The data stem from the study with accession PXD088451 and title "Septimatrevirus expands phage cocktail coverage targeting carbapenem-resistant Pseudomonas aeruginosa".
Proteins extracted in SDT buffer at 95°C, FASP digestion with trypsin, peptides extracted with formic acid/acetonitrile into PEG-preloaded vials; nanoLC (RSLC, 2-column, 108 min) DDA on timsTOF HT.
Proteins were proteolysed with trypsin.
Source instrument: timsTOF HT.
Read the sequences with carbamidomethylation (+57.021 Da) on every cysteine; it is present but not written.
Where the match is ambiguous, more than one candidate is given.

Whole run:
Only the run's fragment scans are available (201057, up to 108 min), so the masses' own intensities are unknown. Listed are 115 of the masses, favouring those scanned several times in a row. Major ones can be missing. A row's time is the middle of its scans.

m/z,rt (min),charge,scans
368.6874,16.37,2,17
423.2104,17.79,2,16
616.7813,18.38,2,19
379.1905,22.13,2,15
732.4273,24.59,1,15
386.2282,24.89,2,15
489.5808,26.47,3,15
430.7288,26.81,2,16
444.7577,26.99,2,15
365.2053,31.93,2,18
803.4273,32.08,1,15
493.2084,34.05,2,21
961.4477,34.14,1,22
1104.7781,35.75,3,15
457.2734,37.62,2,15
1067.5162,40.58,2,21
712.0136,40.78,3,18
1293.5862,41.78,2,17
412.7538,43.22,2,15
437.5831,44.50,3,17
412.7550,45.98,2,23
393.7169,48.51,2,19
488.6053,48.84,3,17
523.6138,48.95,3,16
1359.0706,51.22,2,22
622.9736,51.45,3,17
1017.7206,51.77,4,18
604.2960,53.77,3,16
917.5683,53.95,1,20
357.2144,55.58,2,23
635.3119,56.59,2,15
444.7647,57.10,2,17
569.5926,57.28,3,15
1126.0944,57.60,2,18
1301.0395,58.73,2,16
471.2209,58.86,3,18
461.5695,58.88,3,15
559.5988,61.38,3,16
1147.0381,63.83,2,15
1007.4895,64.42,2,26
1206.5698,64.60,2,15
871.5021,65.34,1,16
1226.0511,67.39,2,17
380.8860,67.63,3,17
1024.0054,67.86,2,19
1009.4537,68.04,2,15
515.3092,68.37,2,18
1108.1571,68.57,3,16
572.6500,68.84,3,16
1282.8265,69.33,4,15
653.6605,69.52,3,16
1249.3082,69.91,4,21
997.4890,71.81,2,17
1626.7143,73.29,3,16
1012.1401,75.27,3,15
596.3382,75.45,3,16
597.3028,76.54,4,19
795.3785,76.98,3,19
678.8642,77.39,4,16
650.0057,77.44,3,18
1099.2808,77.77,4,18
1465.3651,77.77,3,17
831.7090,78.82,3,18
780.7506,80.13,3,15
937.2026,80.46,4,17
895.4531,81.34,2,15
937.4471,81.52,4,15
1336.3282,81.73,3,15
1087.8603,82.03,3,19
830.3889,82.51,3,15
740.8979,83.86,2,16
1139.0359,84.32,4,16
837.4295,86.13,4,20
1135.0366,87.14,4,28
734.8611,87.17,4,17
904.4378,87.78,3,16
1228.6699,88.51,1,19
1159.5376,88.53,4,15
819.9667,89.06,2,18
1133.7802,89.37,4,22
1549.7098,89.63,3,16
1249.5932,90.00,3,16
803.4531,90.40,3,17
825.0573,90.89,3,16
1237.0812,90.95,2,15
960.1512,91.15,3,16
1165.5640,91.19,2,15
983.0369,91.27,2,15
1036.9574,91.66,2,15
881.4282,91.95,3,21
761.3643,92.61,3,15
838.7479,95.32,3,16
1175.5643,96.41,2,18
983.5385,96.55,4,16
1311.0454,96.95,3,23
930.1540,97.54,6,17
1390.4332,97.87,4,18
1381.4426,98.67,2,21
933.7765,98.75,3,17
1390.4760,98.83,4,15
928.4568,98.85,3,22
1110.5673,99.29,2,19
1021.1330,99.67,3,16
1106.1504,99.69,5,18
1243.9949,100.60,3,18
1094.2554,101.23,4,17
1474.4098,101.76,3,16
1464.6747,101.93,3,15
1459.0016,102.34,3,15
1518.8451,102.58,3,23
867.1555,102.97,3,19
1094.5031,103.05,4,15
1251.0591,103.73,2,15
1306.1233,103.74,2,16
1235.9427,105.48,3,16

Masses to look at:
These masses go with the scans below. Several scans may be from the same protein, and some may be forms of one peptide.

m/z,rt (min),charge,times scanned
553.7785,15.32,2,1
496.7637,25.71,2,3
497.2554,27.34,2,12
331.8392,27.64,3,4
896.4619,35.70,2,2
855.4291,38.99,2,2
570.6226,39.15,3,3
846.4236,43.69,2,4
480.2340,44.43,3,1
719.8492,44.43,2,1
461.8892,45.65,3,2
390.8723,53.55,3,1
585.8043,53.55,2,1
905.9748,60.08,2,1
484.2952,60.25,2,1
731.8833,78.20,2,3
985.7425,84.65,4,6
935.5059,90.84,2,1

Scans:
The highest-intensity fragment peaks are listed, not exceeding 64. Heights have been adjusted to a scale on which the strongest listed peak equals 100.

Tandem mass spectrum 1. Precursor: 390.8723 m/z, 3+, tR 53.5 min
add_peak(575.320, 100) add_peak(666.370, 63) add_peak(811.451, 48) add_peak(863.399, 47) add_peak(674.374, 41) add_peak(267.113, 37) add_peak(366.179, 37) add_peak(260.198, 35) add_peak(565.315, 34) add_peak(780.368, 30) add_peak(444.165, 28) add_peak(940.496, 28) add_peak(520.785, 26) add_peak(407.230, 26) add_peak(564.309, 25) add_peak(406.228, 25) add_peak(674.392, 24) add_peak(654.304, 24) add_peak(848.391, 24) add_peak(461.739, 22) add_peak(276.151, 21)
Putative IDs: {"MVEHVWELK": "99%"}
Peaks accounted for: 260.198 = y2, 575.320 = y4, 674.392 = y5, 811.451 = y6, 406.228 = y6++, 940.496 = y7, 461.739 = y7-H2O++, 366.179 = internal-VEH

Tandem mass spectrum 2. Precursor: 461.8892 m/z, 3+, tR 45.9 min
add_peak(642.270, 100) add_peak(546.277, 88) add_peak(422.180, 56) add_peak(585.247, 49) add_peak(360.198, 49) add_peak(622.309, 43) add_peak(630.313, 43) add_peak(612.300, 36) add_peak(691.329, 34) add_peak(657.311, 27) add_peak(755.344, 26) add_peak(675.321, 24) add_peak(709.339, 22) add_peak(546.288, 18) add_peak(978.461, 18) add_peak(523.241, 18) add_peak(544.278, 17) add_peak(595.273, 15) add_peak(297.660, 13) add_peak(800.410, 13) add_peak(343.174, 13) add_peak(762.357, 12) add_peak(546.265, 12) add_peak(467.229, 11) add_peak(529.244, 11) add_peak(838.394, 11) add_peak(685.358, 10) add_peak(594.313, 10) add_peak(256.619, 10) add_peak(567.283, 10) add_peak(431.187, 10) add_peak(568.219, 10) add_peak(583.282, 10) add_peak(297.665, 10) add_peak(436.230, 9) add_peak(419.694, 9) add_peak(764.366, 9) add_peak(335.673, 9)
Putative IDs: {"AWHAGVSEWQGR": "90%"}
Peaks accounted for: 360.198 = y3, 546.277 = y4, 675.321 = y5, 762.357 = y6, 523.241 = b5, 622.309 = b6, 709.339 = b7, 419.694 = b8++, 343.174 = y3-NH3, 657.311 = y5-H2O, 691.329 = b7-H2O, 594.313 = a6

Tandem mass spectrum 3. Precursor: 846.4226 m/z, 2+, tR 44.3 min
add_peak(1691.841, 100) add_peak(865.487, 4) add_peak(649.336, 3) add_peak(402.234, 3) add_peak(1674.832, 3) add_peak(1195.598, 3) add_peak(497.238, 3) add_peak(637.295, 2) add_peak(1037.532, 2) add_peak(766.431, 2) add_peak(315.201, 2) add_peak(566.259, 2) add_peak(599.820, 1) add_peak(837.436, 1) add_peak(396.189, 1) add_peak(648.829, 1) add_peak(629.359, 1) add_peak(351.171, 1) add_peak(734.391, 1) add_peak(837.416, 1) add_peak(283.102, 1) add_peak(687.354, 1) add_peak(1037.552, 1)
Putative IDs: {"(-17.03)-QNGLTSAGDVHQVSPAK": "99%"}
Peaks accounted for: 315.201 = y3, 402.234 = y4, 629.359 = y6, 766.431 = y7, 865.487 = y8, 1037.532 = y10, 1195.598 = y12, 648.829 = y13++, 283.102 = b3, 396.189 = b4, 497.238 = b5, 566.259 = b6-H2O, 637.295 = b7-H2O, 837.416 = p-H2O++

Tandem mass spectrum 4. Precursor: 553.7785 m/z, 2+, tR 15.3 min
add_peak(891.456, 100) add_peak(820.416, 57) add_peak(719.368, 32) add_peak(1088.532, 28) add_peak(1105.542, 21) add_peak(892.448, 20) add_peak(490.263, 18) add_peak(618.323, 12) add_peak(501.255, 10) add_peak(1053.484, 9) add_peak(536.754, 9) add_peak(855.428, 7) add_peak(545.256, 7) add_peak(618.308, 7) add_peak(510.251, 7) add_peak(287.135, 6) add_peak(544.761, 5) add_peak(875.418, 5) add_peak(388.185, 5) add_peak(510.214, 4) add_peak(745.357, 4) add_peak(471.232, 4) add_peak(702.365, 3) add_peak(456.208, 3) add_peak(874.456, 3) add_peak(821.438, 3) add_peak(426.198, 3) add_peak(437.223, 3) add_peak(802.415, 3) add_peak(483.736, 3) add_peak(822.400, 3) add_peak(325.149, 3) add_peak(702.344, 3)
Putative IDs: {"SQATTQTNQK": "99%"}
Peaks accounted for: 490.263 = y4, 618.323 = y5, 719.368 = y6, 820.416 = y7, 891.456 = y8, 287.135 = b3, 388.185 = b4, 702.344 = y6-NH3, 802.415 = y7-H2O, 437.223 = y8-H2O++, 501.255 = y9-H2O++, 545.256 = p-NH3++

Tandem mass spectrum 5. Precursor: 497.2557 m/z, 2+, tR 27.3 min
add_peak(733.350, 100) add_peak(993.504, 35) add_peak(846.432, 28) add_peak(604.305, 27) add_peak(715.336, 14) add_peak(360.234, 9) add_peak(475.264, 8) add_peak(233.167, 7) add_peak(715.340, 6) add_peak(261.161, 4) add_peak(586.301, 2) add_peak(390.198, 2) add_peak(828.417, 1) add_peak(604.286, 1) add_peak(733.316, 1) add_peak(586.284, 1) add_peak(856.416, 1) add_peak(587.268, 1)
Putative IDs: {"FLEEN(+0.98)GKR": "98%"}
Peaks accounted for: 360.234 = y3, 475.264 = y4, 604.305 = y5, 733.350 = y6, 846.432 = y7, 261.161 = b2, 390.198 = b3, 586.301 = y5-H2O, 587.268 = y5-NH3, 715.336 = y6-H2O, 828.417 = y7-H2O, 233.167 = a2, 993.504 = p

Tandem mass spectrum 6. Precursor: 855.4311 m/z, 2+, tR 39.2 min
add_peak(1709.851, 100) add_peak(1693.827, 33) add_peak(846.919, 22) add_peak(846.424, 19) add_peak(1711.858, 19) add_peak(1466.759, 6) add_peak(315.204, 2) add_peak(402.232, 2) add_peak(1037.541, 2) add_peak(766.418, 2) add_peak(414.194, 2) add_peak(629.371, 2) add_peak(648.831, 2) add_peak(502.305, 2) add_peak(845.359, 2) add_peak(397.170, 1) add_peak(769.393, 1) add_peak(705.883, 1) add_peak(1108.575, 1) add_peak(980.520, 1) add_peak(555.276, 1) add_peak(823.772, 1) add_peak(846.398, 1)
Against scan 3, this peptide measures about 18.02 Da heavier. Shared peaks include scan 3's y3, y4, y6, y7, y10 and y13++.
Putative IDs: {"QN(+0.98)GLTSAGDVHQVSPAK": "90%"}
Peaks accounted for: 315.204 = y3, 402.232 = y4, 629.371 = y6, 766.418 = y7, 980.520 = y9, 1037.541 = y10, 1108.575 = y11, 648.831 = y13++, 1466.759 = y15, 414.194 = b4, 845.359 = b9, 397.170 = b4-NH3, 846.424 = p-H2O++, 846.919 = p-NH3++, 1709.851 = p

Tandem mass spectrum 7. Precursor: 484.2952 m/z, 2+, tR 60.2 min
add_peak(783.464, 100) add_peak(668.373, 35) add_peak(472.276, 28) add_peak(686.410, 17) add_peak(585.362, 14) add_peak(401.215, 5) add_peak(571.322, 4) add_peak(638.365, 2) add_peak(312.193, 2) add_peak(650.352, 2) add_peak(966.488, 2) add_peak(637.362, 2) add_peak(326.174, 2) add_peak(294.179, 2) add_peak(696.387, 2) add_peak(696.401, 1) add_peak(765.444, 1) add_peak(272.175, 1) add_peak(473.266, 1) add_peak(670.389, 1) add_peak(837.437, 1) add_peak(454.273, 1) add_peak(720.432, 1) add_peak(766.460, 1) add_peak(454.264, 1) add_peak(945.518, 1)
Putative IDs: {"AIPTIPLDK": "99%"}
Peaks accounted for: 472.276 = y4, 585.362 = y5, 686.410 = y6, 783.464 = y7, 454.264 = y4-H2O, 765.444 = y7-H2O, 294.179 = internal-IPT-H2O, 312.193 = internal-IPT, 326.174 = internal-PLD

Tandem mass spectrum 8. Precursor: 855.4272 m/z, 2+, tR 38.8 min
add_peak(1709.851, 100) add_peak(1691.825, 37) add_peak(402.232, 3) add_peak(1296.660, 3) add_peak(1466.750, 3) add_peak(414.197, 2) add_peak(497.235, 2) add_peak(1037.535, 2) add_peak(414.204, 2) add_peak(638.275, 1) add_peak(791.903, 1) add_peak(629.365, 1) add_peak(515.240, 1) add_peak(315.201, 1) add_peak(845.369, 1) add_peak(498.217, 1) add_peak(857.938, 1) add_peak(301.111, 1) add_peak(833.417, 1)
The same precursor as scan 6 and at about the same time. The peaks in common include that scan's b4, b9, y3, y4, y6, y10 and y15.
Putative IDs: {"QN(+0.98)GLTSAGDVHQVSPAK": "90%"}
Peaks accounted for: 315.201 = y3, 402.232 = y4, 629.365 = y6, 1037.535 = y10, 1296.660 = y13, 1466.750 = y15, 301.111 = b3, 414.197 = b4, 515.240 = b5, 845.369 = b9, 497.235 = b5-H2O, 498.217 = b5-NH3

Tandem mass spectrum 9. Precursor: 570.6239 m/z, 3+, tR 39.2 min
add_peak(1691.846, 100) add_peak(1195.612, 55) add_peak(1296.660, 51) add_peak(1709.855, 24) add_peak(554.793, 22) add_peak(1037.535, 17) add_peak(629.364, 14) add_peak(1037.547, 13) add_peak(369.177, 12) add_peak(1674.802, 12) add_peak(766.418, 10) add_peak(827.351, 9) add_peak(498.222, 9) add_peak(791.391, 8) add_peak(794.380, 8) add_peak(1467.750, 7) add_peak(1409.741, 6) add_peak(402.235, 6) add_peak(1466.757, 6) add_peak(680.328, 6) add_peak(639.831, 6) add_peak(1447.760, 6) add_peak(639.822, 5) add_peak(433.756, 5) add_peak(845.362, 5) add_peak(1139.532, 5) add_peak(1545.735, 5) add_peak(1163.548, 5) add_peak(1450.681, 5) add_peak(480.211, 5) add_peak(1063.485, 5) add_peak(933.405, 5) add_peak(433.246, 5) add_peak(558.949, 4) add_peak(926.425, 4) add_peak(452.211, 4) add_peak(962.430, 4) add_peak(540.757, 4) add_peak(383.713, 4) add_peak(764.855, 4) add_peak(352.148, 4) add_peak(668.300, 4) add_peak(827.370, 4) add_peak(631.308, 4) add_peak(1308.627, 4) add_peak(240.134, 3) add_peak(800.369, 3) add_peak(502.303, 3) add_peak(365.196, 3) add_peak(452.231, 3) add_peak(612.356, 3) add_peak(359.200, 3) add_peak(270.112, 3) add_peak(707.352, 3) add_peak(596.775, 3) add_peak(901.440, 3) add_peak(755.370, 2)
The same neutral mass as scan 6, at another charge and at about the same time. The peaks in common include scan 6's b9, y4, y6, y7, y10 and y15.
Putative IDs: {"QN(+0.98)GLTSAGDVHQVSPAK": "95%"}
Peaks accounted for: 402.235 = y4, 629.364 = y6, 766.418 = y7, 383.713 = y7++, 433.246 = y8++, 1037.535 = y10, 554.793 = y11++, 1195.612 = y12, 1296.660 = y13, 1409.741 = y14, 1466.757 = y15, 791.391 = y16++, 845.362 = b9, 1308.627 = b13, 639.822 = y13-H2O++, 498.222 = b5-NH3, 827.351 = b9-H2O, 926.425 = b10-H2O, 1063.485 = b11-H2O, 596.775 = b12-NH3++, 1545.735 = b16-H2O, 1709.855 = p, 365.196 = internal-VHQ, 1467.750 = y15 M+1

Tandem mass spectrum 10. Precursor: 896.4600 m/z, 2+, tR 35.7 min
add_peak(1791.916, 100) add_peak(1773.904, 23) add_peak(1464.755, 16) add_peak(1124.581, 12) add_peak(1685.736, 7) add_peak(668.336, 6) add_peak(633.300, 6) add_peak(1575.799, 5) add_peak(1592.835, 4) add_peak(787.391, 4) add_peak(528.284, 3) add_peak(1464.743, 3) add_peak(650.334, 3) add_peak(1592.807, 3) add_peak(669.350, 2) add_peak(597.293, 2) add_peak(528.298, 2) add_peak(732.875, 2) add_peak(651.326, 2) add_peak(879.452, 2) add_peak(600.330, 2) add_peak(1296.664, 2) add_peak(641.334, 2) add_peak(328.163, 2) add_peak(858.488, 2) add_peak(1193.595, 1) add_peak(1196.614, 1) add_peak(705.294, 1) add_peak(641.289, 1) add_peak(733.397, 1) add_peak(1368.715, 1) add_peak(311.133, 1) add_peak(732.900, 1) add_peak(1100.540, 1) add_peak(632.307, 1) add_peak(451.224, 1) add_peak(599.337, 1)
Putative IDs: {"QAQPATAPNATAAAPNAAR": "90%"}
Peaks accounted for: 528.284 = y5, 599.337 = y6, 1124.581 = y12, 1296.664 = y14, 1464.755 = y16, 732.875 = y16++, 1592.807 = y17, 328.163 = b3, 597.293 = b6, 668.336 = b7, 1193.595 = b13, 1575.799 = y17-NH3, 311.133 = b3-NH3, 650.334 = b7-H2O, 1791.916 = p

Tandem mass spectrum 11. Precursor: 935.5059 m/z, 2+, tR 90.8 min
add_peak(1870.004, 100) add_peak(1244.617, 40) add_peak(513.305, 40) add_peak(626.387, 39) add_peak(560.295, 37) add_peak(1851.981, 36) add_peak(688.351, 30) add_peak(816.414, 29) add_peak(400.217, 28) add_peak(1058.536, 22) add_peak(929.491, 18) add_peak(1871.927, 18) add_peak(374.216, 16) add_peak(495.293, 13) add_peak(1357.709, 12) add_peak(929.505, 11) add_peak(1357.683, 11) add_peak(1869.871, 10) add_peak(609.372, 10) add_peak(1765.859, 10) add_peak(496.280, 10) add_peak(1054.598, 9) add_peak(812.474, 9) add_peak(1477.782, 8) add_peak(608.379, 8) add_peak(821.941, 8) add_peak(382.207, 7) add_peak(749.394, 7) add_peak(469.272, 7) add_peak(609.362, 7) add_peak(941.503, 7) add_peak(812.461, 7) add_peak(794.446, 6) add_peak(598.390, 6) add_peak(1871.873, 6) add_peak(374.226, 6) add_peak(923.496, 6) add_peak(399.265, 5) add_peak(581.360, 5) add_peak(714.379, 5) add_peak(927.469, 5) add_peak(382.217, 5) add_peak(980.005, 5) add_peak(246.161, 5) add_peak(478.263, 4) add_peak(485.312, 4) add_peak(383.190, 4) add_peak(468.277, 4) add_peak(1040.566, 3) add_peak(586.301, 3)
Putative IDs: {"LNTALIWELQQWQAR": "99%"}
Peaks accounted for: 246.161 = y2, 374.216 = y3, 560.295 = y4, 688.351 = y5, 816.414 = y6, 929.491 = y7, 1058.536 = y8, 1244.617 = y9, 1357.709 = y10, 821.941 = y13++, 400.217 = b4, 513.305 = b5, 626.387 = b6, 812.461 = b7, 941.503 = b8, 1054.598 = b9, 382.207 = b4-H2O, 383.190 = b4-NH3, 495.293 = b5-H2O, 496.280 = b5-NH3, 608.379 = b6-H2O, 609.362 = b6-NH3, 794.446 = b7-H2O, 923.496 = b8-H2O, 485.312 = a5, 598.390 = a6, 1870.004 = p

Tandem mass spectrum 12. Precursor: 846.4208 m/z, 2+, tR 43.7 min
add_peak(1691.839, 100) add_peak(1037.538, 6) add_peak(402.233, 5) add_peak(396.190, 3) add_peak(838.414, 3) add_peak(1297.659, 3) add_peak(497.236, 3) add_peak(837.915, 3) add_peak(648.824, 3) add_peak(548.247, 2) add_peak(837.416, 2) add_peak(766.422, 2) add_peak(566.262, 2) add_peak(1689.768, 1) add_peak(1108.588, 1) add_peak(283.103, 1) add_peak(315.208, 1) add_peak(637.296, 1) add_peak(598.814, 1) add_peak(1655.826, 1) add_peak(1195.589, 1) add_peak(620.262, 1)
The same precursor as scan 3. Shared peaks include that scan's b4, b5, y3, y4, y7, y10, y12 and y13++.
Putative IDs: {"(-17.03)-QNGLTSAGDVHQVSPAK": "99%"}
Peaks accounted for: 315.208 = y3, 402.233 = y4, 766.422 = y7, 1037.538 = y10, 1108.588 = y11, 1195.589 = y12, 648.824 = y13++, 283.103 = b3, 396.190 = b4, 497.236 = b5, 566.262 = b6-H2O, 637.296 = b7-H2O, 837.416 = p-H2O++, 837.915 = p-NH3++, 1691.839 = p, 838.414 = p-NH3++ M+1

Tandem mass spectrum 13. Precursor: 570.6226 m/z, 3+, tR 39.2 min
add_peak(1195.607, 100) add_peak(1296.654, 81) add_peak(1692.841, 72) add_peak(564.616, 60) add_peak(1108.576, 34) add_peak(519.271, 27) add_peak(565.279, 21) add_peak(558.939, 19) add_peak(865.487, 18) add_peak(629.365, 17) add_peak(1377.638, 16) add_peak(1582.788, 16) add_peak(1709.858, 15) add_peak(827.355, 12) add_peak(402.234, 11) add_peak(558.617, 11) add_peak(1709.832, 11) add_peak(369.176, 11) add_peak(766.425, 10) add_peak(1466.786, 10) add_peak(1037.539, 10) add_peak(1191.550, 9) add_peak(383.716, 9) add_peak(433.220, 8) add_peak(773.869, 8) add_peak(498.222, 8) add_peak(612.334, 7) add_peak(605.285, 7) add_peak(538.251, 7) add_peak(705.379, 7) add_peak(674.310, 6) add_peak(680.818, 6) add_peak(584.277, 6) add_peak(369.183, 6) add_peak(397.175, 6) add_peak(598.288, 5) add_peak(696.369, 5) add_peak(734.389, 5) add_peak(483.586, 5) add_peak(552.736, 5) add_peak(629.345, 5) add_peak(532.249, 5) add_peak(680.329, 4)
The same neutral mass as scan 6, in a different charge state and at about the same time. Shared peaks include scan 6's y4, y6, y7, y10, y11 and y15.
Putative IDs: {"QN(+0.98)GLTSAGDVHQVSPAK": "90%"}
Peaks accounted for: 402.234 = y4, 629.365 = y6, 766.425 = y7, 383.716 = y7++, 865.487 = y8, 1037.539 = y10, 519.271 = y10++, 1108.576 = y11, 1195.607 = y12, 1296.654 = y13, 705.379 = y14++, 1466.786 = y15, 605.285 = b12++, 612.334 = y6-NH3, 696.369 = y14-H2O++, 397.175 = b4-NH3, 498.222 = b5-NH3, 584.277 = b6-H2O, 827.355 = b9-H2O, 532.249 = b11-H2O++, 1191.550 = b12-H2O, 1377.638 = b14-H2O, 773.869 = b16-NH3++, 564.616 = p-H2O+++, 1709.858 = p

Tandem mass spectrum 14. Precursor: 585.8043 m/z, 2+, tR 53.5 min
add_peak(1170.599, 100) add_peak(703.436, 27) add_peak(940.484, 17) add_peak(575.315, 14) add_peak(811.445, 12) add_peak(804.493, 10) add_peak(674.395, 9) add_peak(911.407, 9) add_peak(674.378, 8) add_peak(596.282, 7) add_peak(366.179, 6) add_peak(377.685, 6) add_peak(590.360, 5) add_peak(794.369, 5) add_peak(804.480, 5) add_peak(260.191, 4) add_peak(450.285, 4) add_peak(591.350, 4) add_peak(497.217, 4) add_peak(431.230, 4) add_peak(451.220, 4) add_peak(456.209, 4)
Same neutral mass as scan 1, in a different charge state and at about the same time. The peaks in common include that scan's y4, y5, y6 and y7.
Putative IDs: {"MVEHVWELK": "99%"}
Peaks accounted for: 575.315 = y4, 674.395 = y5, 811.445 = y6, 940.484 = y7, 497.217 = b4, 596.282 = b5, 911.407 = b7, 456.209 = b7++, 1170.599 = p, 366.179 = internal-VEH

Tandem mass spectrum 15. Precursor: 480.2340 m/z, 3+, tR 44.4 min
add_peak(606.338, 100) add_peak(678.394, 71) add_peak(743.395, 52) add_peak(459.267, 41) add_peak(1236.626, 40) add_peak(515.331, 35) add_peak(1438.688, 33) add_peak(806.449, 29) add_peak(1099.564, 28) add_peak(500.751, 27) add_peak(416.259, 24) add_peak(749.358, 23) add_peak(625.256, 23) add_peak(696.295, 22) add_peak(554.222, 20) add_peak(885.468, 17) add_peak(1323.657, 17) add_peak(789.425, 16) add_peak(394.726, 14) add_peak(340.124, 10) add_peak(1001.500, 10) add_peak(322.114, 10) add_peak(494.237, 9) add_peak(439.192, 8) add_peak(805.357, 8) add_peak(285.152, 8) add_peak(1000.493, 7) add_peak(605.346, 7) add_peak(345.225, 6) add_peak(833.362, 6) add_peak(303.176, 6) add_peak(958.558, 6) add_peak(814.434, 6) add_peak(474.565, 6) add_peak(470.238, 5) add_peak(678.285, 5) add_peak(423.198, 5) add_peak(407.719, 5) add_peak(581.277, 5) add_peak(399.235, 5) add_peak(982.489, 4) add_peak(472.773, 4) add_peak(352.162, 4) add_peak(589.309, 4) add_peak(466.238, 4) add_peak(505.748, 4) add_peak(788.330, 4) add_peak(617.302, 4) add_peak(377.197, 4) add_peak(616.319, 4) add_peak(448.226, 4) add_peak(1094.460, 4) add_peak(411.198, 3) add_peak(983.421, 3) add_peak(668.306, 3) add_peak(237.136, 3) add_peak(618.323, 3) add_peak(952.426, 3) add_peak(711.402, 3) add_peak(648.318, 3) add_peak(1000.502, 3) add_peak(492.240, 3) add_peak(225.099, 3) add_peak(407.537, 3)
Putative IDs: {"DSHVDAAHFNLGR": "99%"}
Peaks accounted for: 345.225 = y3, 459.267 = y4, 606.338 = y5, 743.395 = y6, 814.434 = y7, 407.719 = y7++, 885.468 = y8, 1000.493 = y9, 500.751 = y9++, 1099.564 = y10, 1236.626 = y11, 1323.657 = y12, 340.124 = b3, 439.192 = b4, 554.222 = b5, 625.256 = b6, 696.295 = b7, 833.362 = b8, 1094.460 = b10, 589.309 = y5-NH3, 982.489 = y9-H2O, 492.240 = y9-NH3++, 322.114 = b3-H2O, 678.285 = b7-H2O, 411.198 = a4, 805.357 = a8, 1438.688 = p, 225.099 = internal-SH, 237.136 = internal-HV, 352.162 = internal-HVD, 423.198 = internal-HVDA

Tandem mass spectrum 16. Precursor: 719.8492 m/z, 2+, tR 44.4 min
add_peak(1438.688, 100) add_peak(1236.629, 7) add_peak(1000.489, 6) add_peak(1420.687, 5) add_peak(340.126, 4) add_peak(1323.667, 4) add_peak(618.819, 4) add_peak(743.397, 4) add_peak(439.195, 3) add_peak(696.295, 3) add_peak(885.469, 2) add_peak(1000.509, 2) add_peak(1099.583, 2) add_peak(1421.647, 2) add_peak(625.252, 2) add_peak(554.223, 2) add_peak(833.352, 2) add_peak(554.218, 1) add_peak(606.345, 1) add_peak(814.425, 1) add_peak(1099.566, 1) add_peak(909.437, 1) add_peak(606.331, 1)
Same neutral mass as scan 15, at another charge and at about the same time. The peaks in common include scan 15's y5, y6, y7, y8, y9, y10, y11 and y12.
Putative IDs: {"DSHVDAAHFNLGR": "99%"}
Peaks accounted for: 606.331 = y5, 743.397 = y6, 814.425 = y7, 885.469 = y8, 1000.489 = y9, 1099.566 = y10, 1236.629 = y11, 618.819 = y11++, 1323.667 = y12, 340.126 = b3, 439.195 = b4, 554.223 = b5, 625.252 = b6, 696.295 = b7, 833.352 = b8, 1438.688 = p

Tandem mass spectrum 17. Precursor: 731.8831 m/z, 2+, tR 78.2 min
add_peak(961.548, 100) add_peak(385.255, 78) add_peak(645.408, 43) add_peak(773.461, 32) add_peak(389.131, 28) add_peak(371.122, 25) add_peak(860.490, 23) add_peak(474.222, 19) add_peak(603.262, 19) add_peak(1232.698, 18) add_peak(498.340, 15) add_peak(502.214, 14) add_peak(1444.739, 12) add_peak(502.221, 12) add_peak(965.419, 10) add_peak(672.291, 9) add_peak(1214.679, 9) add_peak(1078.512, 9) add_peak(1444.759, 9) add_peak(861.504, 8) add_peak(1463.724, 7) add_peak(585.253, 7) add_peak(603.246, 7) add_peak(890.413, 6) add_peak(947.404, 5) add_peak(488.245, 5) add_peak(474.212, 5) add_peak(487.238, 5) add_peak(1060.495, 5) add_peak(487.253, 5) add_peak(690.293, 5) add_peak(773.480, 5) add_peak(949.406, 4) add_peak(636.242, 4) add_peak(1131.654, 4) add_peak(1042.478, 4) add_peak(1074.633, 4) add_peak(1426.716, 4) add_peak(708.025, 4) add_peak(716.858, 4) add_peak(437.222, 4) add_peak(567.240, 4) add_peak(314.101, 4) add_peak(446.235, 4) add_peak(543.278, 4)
Putative IDs: {"DDTGITSQFLPLR": "99%"}
Peaks accounted for: 385.255 = y3, 498.340 = y4, 645.408 = y5, 773.461 = y6, 860.490 = y7, 961.548 = y8, 1074.633 = y9, 1131.654 = y10, 1232.698 = y11, 389.131 = b4, 502.214 = b5, 603.262 = b6, 690.293 = b7, 965.419 = b9, 1078.512 = b10, 1214.679 = y11-H2O, 314.101 = b3-H2O, 371.122 = b4-H2O, 585.253 = b6-H2O, 672.291 = b7-H2O, 947.404 = b9-H2O, 1060.495 = b10-H2O, 474.222 = a5

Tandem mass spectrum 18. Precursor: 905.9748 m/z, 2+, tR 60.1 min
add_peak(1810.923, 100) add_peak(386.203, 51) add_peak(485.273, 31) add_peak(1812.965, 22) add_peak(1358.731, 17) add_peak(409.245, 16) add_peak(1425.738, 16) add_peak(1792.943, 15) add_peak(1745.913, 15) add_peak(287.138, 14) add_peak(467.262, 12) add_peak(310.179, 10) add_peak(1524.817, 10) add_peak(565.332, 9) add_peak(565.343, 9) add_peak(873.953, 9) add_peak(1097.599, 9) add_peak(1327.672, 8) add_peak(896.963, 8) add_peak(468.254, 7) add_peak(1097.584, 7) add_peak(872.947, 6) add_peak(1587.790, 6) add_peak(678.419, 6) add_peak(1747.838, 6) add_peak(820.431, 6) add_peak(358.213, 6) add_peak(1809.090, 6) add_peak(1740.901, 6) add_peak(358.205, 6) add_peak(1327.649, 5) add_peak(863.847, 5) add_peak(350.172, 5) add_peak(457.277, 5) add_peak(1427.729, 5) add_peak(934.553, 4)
Putative IDs: {"ATNVVDNYQQLGVVYK": "99%"}
Peaks accounted for: 310.179 = y2, 409.245 = y3, 565.332 = y5, 678.419 = y6, 1097.599 = y9, 1425.738 = y12, 1524.817 = y13, 287.138 = b3, 386.203 = b4, 485.273 = b5, 467.262 = b5-H2O, 457.277 = a5, 896.963 = p-H2O++

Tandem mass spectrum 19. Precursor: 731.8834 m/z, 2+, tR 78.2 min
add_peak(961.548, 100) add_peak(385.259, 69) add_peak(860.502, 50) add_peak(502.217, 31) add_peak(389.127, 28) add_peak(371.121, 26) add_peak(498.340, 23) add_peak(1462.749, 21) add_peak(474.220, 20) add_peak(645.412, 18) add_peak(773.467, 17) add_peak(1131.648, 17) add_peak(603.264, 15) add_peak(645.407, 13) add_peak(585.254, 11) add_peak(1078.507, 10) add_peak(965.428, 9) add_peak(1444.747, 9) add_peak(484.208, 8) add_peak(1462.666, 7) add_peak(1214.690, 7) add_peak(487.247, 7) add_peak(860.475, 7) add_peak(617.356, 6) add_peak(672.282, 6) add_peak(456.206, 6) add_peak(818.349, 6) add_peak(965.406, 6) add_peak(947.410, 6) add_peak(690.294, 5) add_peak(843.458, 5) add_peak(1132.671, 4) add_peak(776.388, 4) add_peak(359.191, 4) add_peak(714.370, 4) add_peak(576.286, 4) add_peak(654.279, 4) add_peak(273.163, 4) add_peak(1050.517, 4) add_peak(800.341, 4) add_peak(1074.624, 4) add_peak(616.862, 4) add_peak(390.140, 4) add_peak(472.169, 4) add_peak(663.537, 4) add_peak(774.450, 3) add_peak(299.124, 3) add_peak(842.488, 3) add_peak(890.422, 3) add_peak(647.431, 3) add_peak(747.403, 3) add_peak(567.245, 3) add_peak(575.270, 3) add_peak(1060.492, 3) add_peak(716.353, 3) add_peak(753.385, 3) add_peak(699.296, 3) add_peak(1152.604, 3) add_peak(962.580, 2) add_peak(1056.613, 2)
The same precursor as scan 17 and at about the same time. The peaks in common include scan 17's y3, y4, y5, y6, y7, y8, y9 and y10.
Putative IDs: {"DDTGITSQFLPLR": "99%"}
Peaks accounted for: 385.259 = y3, 498.340 = y4, 645.407 = y5, 773.467 = y6, 860.502 = y7, 961.548 = y8, 1074.624 = y9, 1131.648 = y10, 616.862 = y11++, 389.127 = b4, 502.217 = b5, 603.264 = b6, 690.294 = b7, 818.349 = b8, 965.428 = b9, 1078.507 = b10, 842.488 = y7-H2O, 843.458 = y7-NH3, 1056.613 = y9-H2O, 1214.690 = y11-H2O, 371.121 = b4-H2O, 484.208 = b5-H2O, 585.254 = b6-H2O, 672.282 = b7-H2O, 800.341 = b8-H2O, 947.410 = b9-H2O, 1060.492 = b10-H2O, 474.220 = a5, 575.270 = a6, 1050.517 = a10, 1462.749 = p, 359.191 = internal-GITS

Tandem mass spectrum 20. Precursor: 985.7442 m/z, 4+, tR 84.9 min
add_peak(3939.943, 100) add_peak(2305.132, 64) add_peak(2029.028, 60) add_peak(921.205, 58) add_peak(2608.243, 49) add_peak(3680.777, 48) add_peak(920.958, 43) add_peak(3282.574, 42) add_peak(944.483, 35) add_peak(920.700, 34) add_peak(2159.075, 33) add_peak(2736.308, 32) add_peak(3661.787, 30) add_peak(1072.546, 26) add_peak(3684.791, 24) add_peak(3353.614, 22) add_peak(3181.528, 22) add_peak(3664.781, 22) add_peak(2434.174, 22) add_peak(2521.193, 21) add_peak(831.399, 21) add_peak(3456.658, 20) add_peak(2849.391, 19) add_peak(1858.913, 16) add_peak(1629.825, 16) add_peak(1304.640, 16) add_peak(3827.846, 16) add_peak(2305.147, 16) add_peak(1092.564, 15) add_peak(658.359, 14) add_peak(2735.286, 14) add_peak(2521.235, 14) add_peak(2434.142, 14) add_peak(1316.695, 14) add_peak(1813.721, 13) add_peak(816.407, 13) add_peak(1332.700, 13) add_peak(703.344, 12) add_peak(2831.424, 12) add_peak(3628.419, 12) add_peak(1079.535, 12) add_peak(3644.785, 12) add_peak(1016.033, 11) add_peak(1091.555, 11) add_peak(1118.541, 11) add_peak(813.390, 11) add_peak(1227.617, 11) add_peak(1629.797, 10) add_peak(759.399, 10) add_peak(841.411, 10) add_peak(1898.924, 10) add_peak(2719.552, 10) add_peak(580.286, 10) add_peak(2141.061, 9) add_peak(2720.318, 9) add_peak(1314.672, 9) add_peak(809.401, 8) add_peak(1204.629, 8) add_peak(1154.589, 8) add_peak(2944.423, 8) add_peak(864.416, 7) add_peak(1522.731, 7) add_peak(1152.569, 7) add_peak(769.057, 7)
Putative IDs: {"LFPQTATGFQLQSSEFEGLDLEAGHFTEGKEPTTVK": "90%"}
Peaks accounted for: 1858.913 = y17, 2029.028 = y19, 1079.535 = y20++, 2305.132 = y21, 769.057 = y21+++, 2434.174 = y22, 2521.193 = y23, 2608.243 = y24, 1304.640 = y24++, 2736.308 = y25, 2849.391 = y26, 3181.528 = y29, 3282.574 = y30, 3353.614 = y31, 1118.541 = y31+++, 920.700 = y34++++, 658.359 = b6, 759.399 = b7, 1091.555 = b10, 1204.629 = b11, 1332.700 = b12, 1072.546 = y10-NH3, 920.958 = y17-H2O++, 2141.061 = y20-NH3, 2831.424 = y26-H2O, 3661.787 = y34-H2O, 1314.672 = b12-H2O, 3939.943 = p, 1092.564 = b10 M+1

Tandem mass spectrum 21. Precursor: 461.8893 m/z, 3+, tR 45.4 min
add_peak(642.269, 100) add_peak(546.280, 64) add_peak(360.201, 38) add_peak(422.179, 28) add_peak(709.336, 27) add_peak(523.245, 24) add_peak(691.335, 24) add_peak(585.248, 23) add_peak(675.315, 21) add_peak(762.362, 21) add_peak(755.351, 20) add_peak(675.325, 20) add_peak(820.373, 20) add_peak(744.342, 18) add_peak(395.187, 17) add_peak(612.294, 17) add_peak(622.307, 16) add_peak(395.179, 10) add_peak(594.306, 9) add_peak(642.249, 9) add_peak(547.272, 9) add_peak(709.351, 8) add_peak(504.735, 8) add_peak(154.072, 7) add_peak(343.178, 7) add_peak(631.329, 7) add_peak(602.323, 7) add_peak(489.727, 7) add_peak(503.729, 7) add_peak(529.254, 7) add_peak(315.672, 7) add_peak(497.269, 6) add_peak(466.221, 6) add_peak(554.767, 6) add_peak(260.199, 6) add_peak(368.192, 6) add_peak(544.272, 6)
The same precursor as scan 2 and at about the same time. The peaks in common include scan 2's b5, b6, b7, y3, y4, y5 and y6.
Putative IDs: {"AWHAGVSEWQGR": "99%"}
Peaks accounted for: 360.201 = y3, 546.280 = y4, 675.325 = y5, 762.362 = y6, 395.179 = b3, 466.221 = b4, 523.245 = b5, 622.307 = b6, 709.336 = b7, 343.178 = y3-NH3, 529.254 = y4-NH3, 744.342 = y6-H2O, 554.767 = y10-H2O++, 691.335 = b7-H2O, 820.373 = b8-H2O, 503.729 = b9-H2O++, 395.187 = internal-WHA

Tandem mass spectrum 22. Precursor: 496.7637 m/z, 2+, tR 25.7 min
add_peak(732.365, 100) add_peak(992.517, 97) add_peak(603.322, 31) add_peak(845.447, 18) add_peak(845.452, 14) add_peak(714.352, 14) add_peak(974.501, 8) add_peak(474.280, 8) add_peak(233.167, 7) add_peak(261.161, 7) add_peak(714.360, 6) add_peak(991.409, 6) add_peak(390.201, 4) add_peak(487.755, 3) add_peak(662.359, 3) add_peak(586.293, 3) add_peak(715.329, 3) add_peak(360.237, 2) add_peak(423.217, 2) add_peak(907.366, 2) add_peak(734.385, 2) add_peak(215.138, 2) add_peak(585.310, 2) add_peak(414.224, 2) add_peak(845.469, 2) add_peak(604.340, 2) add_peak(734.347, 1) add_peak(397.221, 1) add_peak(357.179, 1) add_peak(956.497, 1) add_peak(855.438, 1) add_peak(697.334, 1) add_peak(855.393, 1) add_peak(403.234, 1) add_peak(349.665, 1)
Compared with scan 5, this peptide measures about 0.98 Da lighter. Recurring here: that scan's b2, b3 and y3. Shifted by that mass: that scan's y4 to 474.280, y5 to 603.322, y6 to 732.365, y7 to 845.447.
Putative IDs: {"FLEENGKR": "99%"}
Peaks accounted for: 360.237 = y3, 474.280 = y4, 603.322 = y5, 732.365 = y6, 845.447 = y7, 261.161 = b2, 390.201 = b3, 585.310 = y5-H2O, 586.293 = y5-NH3, 714.352 = y6-H2O, 715.329 = y6-NH3, 414.224 = y7-H2O++, 233.167 = a2, 487.755 = p-H2O++, 992.517 = p

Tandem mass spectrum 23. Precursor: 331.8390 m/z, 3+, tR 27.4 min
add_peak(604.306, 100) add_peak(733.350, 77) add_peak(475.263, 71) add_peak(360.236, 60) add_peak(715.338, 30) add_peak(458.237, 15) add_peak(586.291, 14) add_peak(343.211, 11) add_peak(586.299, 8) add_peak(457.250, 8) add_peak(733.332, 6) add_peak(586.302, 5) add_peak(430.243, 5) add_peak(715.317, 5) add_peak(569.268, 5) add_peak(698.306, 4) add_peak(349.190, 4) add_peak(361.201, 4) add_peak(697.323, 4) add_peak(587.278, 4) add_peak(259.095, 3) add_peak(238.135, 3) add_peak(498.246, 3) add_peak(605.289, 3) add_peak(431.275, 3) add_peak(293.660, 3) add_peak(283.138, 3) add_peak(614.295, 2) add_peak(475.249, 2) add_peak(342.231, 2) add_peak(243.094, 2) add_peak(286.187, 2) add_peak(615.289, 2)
The same neutral mass as scan 5, at another charge and at about the same time. Recurring here: scan 5's y3, y4, y5 and y6.
Putative IDs: {"FLEEN(+0.98)GKR": "99%"}
Peaks accounted for: 360.236 = y3, 475.263 = y4, 238.135 = y4++, 604.306 = y5, 733.350 = y6, 286.187 = y2-NH3, 343.211 = y3-NH3, 457.250 = y4-H2O, 458.237 = y4-NH3, 586.291 = y5-H2O, 587.278 = y5-NH3, 715.338 = y6-H2O, 259.095 = internal-EE

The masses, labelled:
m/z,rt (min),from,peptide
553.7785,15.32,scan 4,SQATTQTNQK
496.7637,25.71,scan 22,FLEENGKR
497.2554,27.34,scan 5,FLEEN(+0.98)GKR
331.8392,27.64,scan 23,FLEEN(+0.98)GKR
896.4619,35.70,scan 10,QAQPATAPNATAAAPNAAR
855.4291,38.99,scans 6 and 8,QN(+0.98)GLTSAGDVHQVSPAK
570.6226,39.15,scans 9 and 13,QN(+0.98)GLTSAGDVHQVSPAK
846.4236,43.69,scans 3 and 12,(-17.03)-QNGLTSAGDVHQVSPAK
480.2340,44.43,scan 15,DSHVDAAHFNLGR
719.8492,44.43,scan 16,DSHVDAAHFNLGR
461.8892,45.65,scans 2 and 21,AWHAGVSEWQGR
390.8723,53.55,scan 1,MVEHVWELK
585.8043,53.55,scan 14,MVEHVWELK
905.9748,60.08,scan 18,ATNVVDNYQQLGVVYK
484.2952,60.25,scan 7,AIPTIPLDK
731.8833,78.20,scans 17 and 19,DDTGITSQFLPLR
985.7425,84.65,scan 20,LFPQTATGFQLQSSEFEGLDLEAGHFTEGKEPTTVK
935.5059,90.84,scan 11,LNTALIWELQQWQAR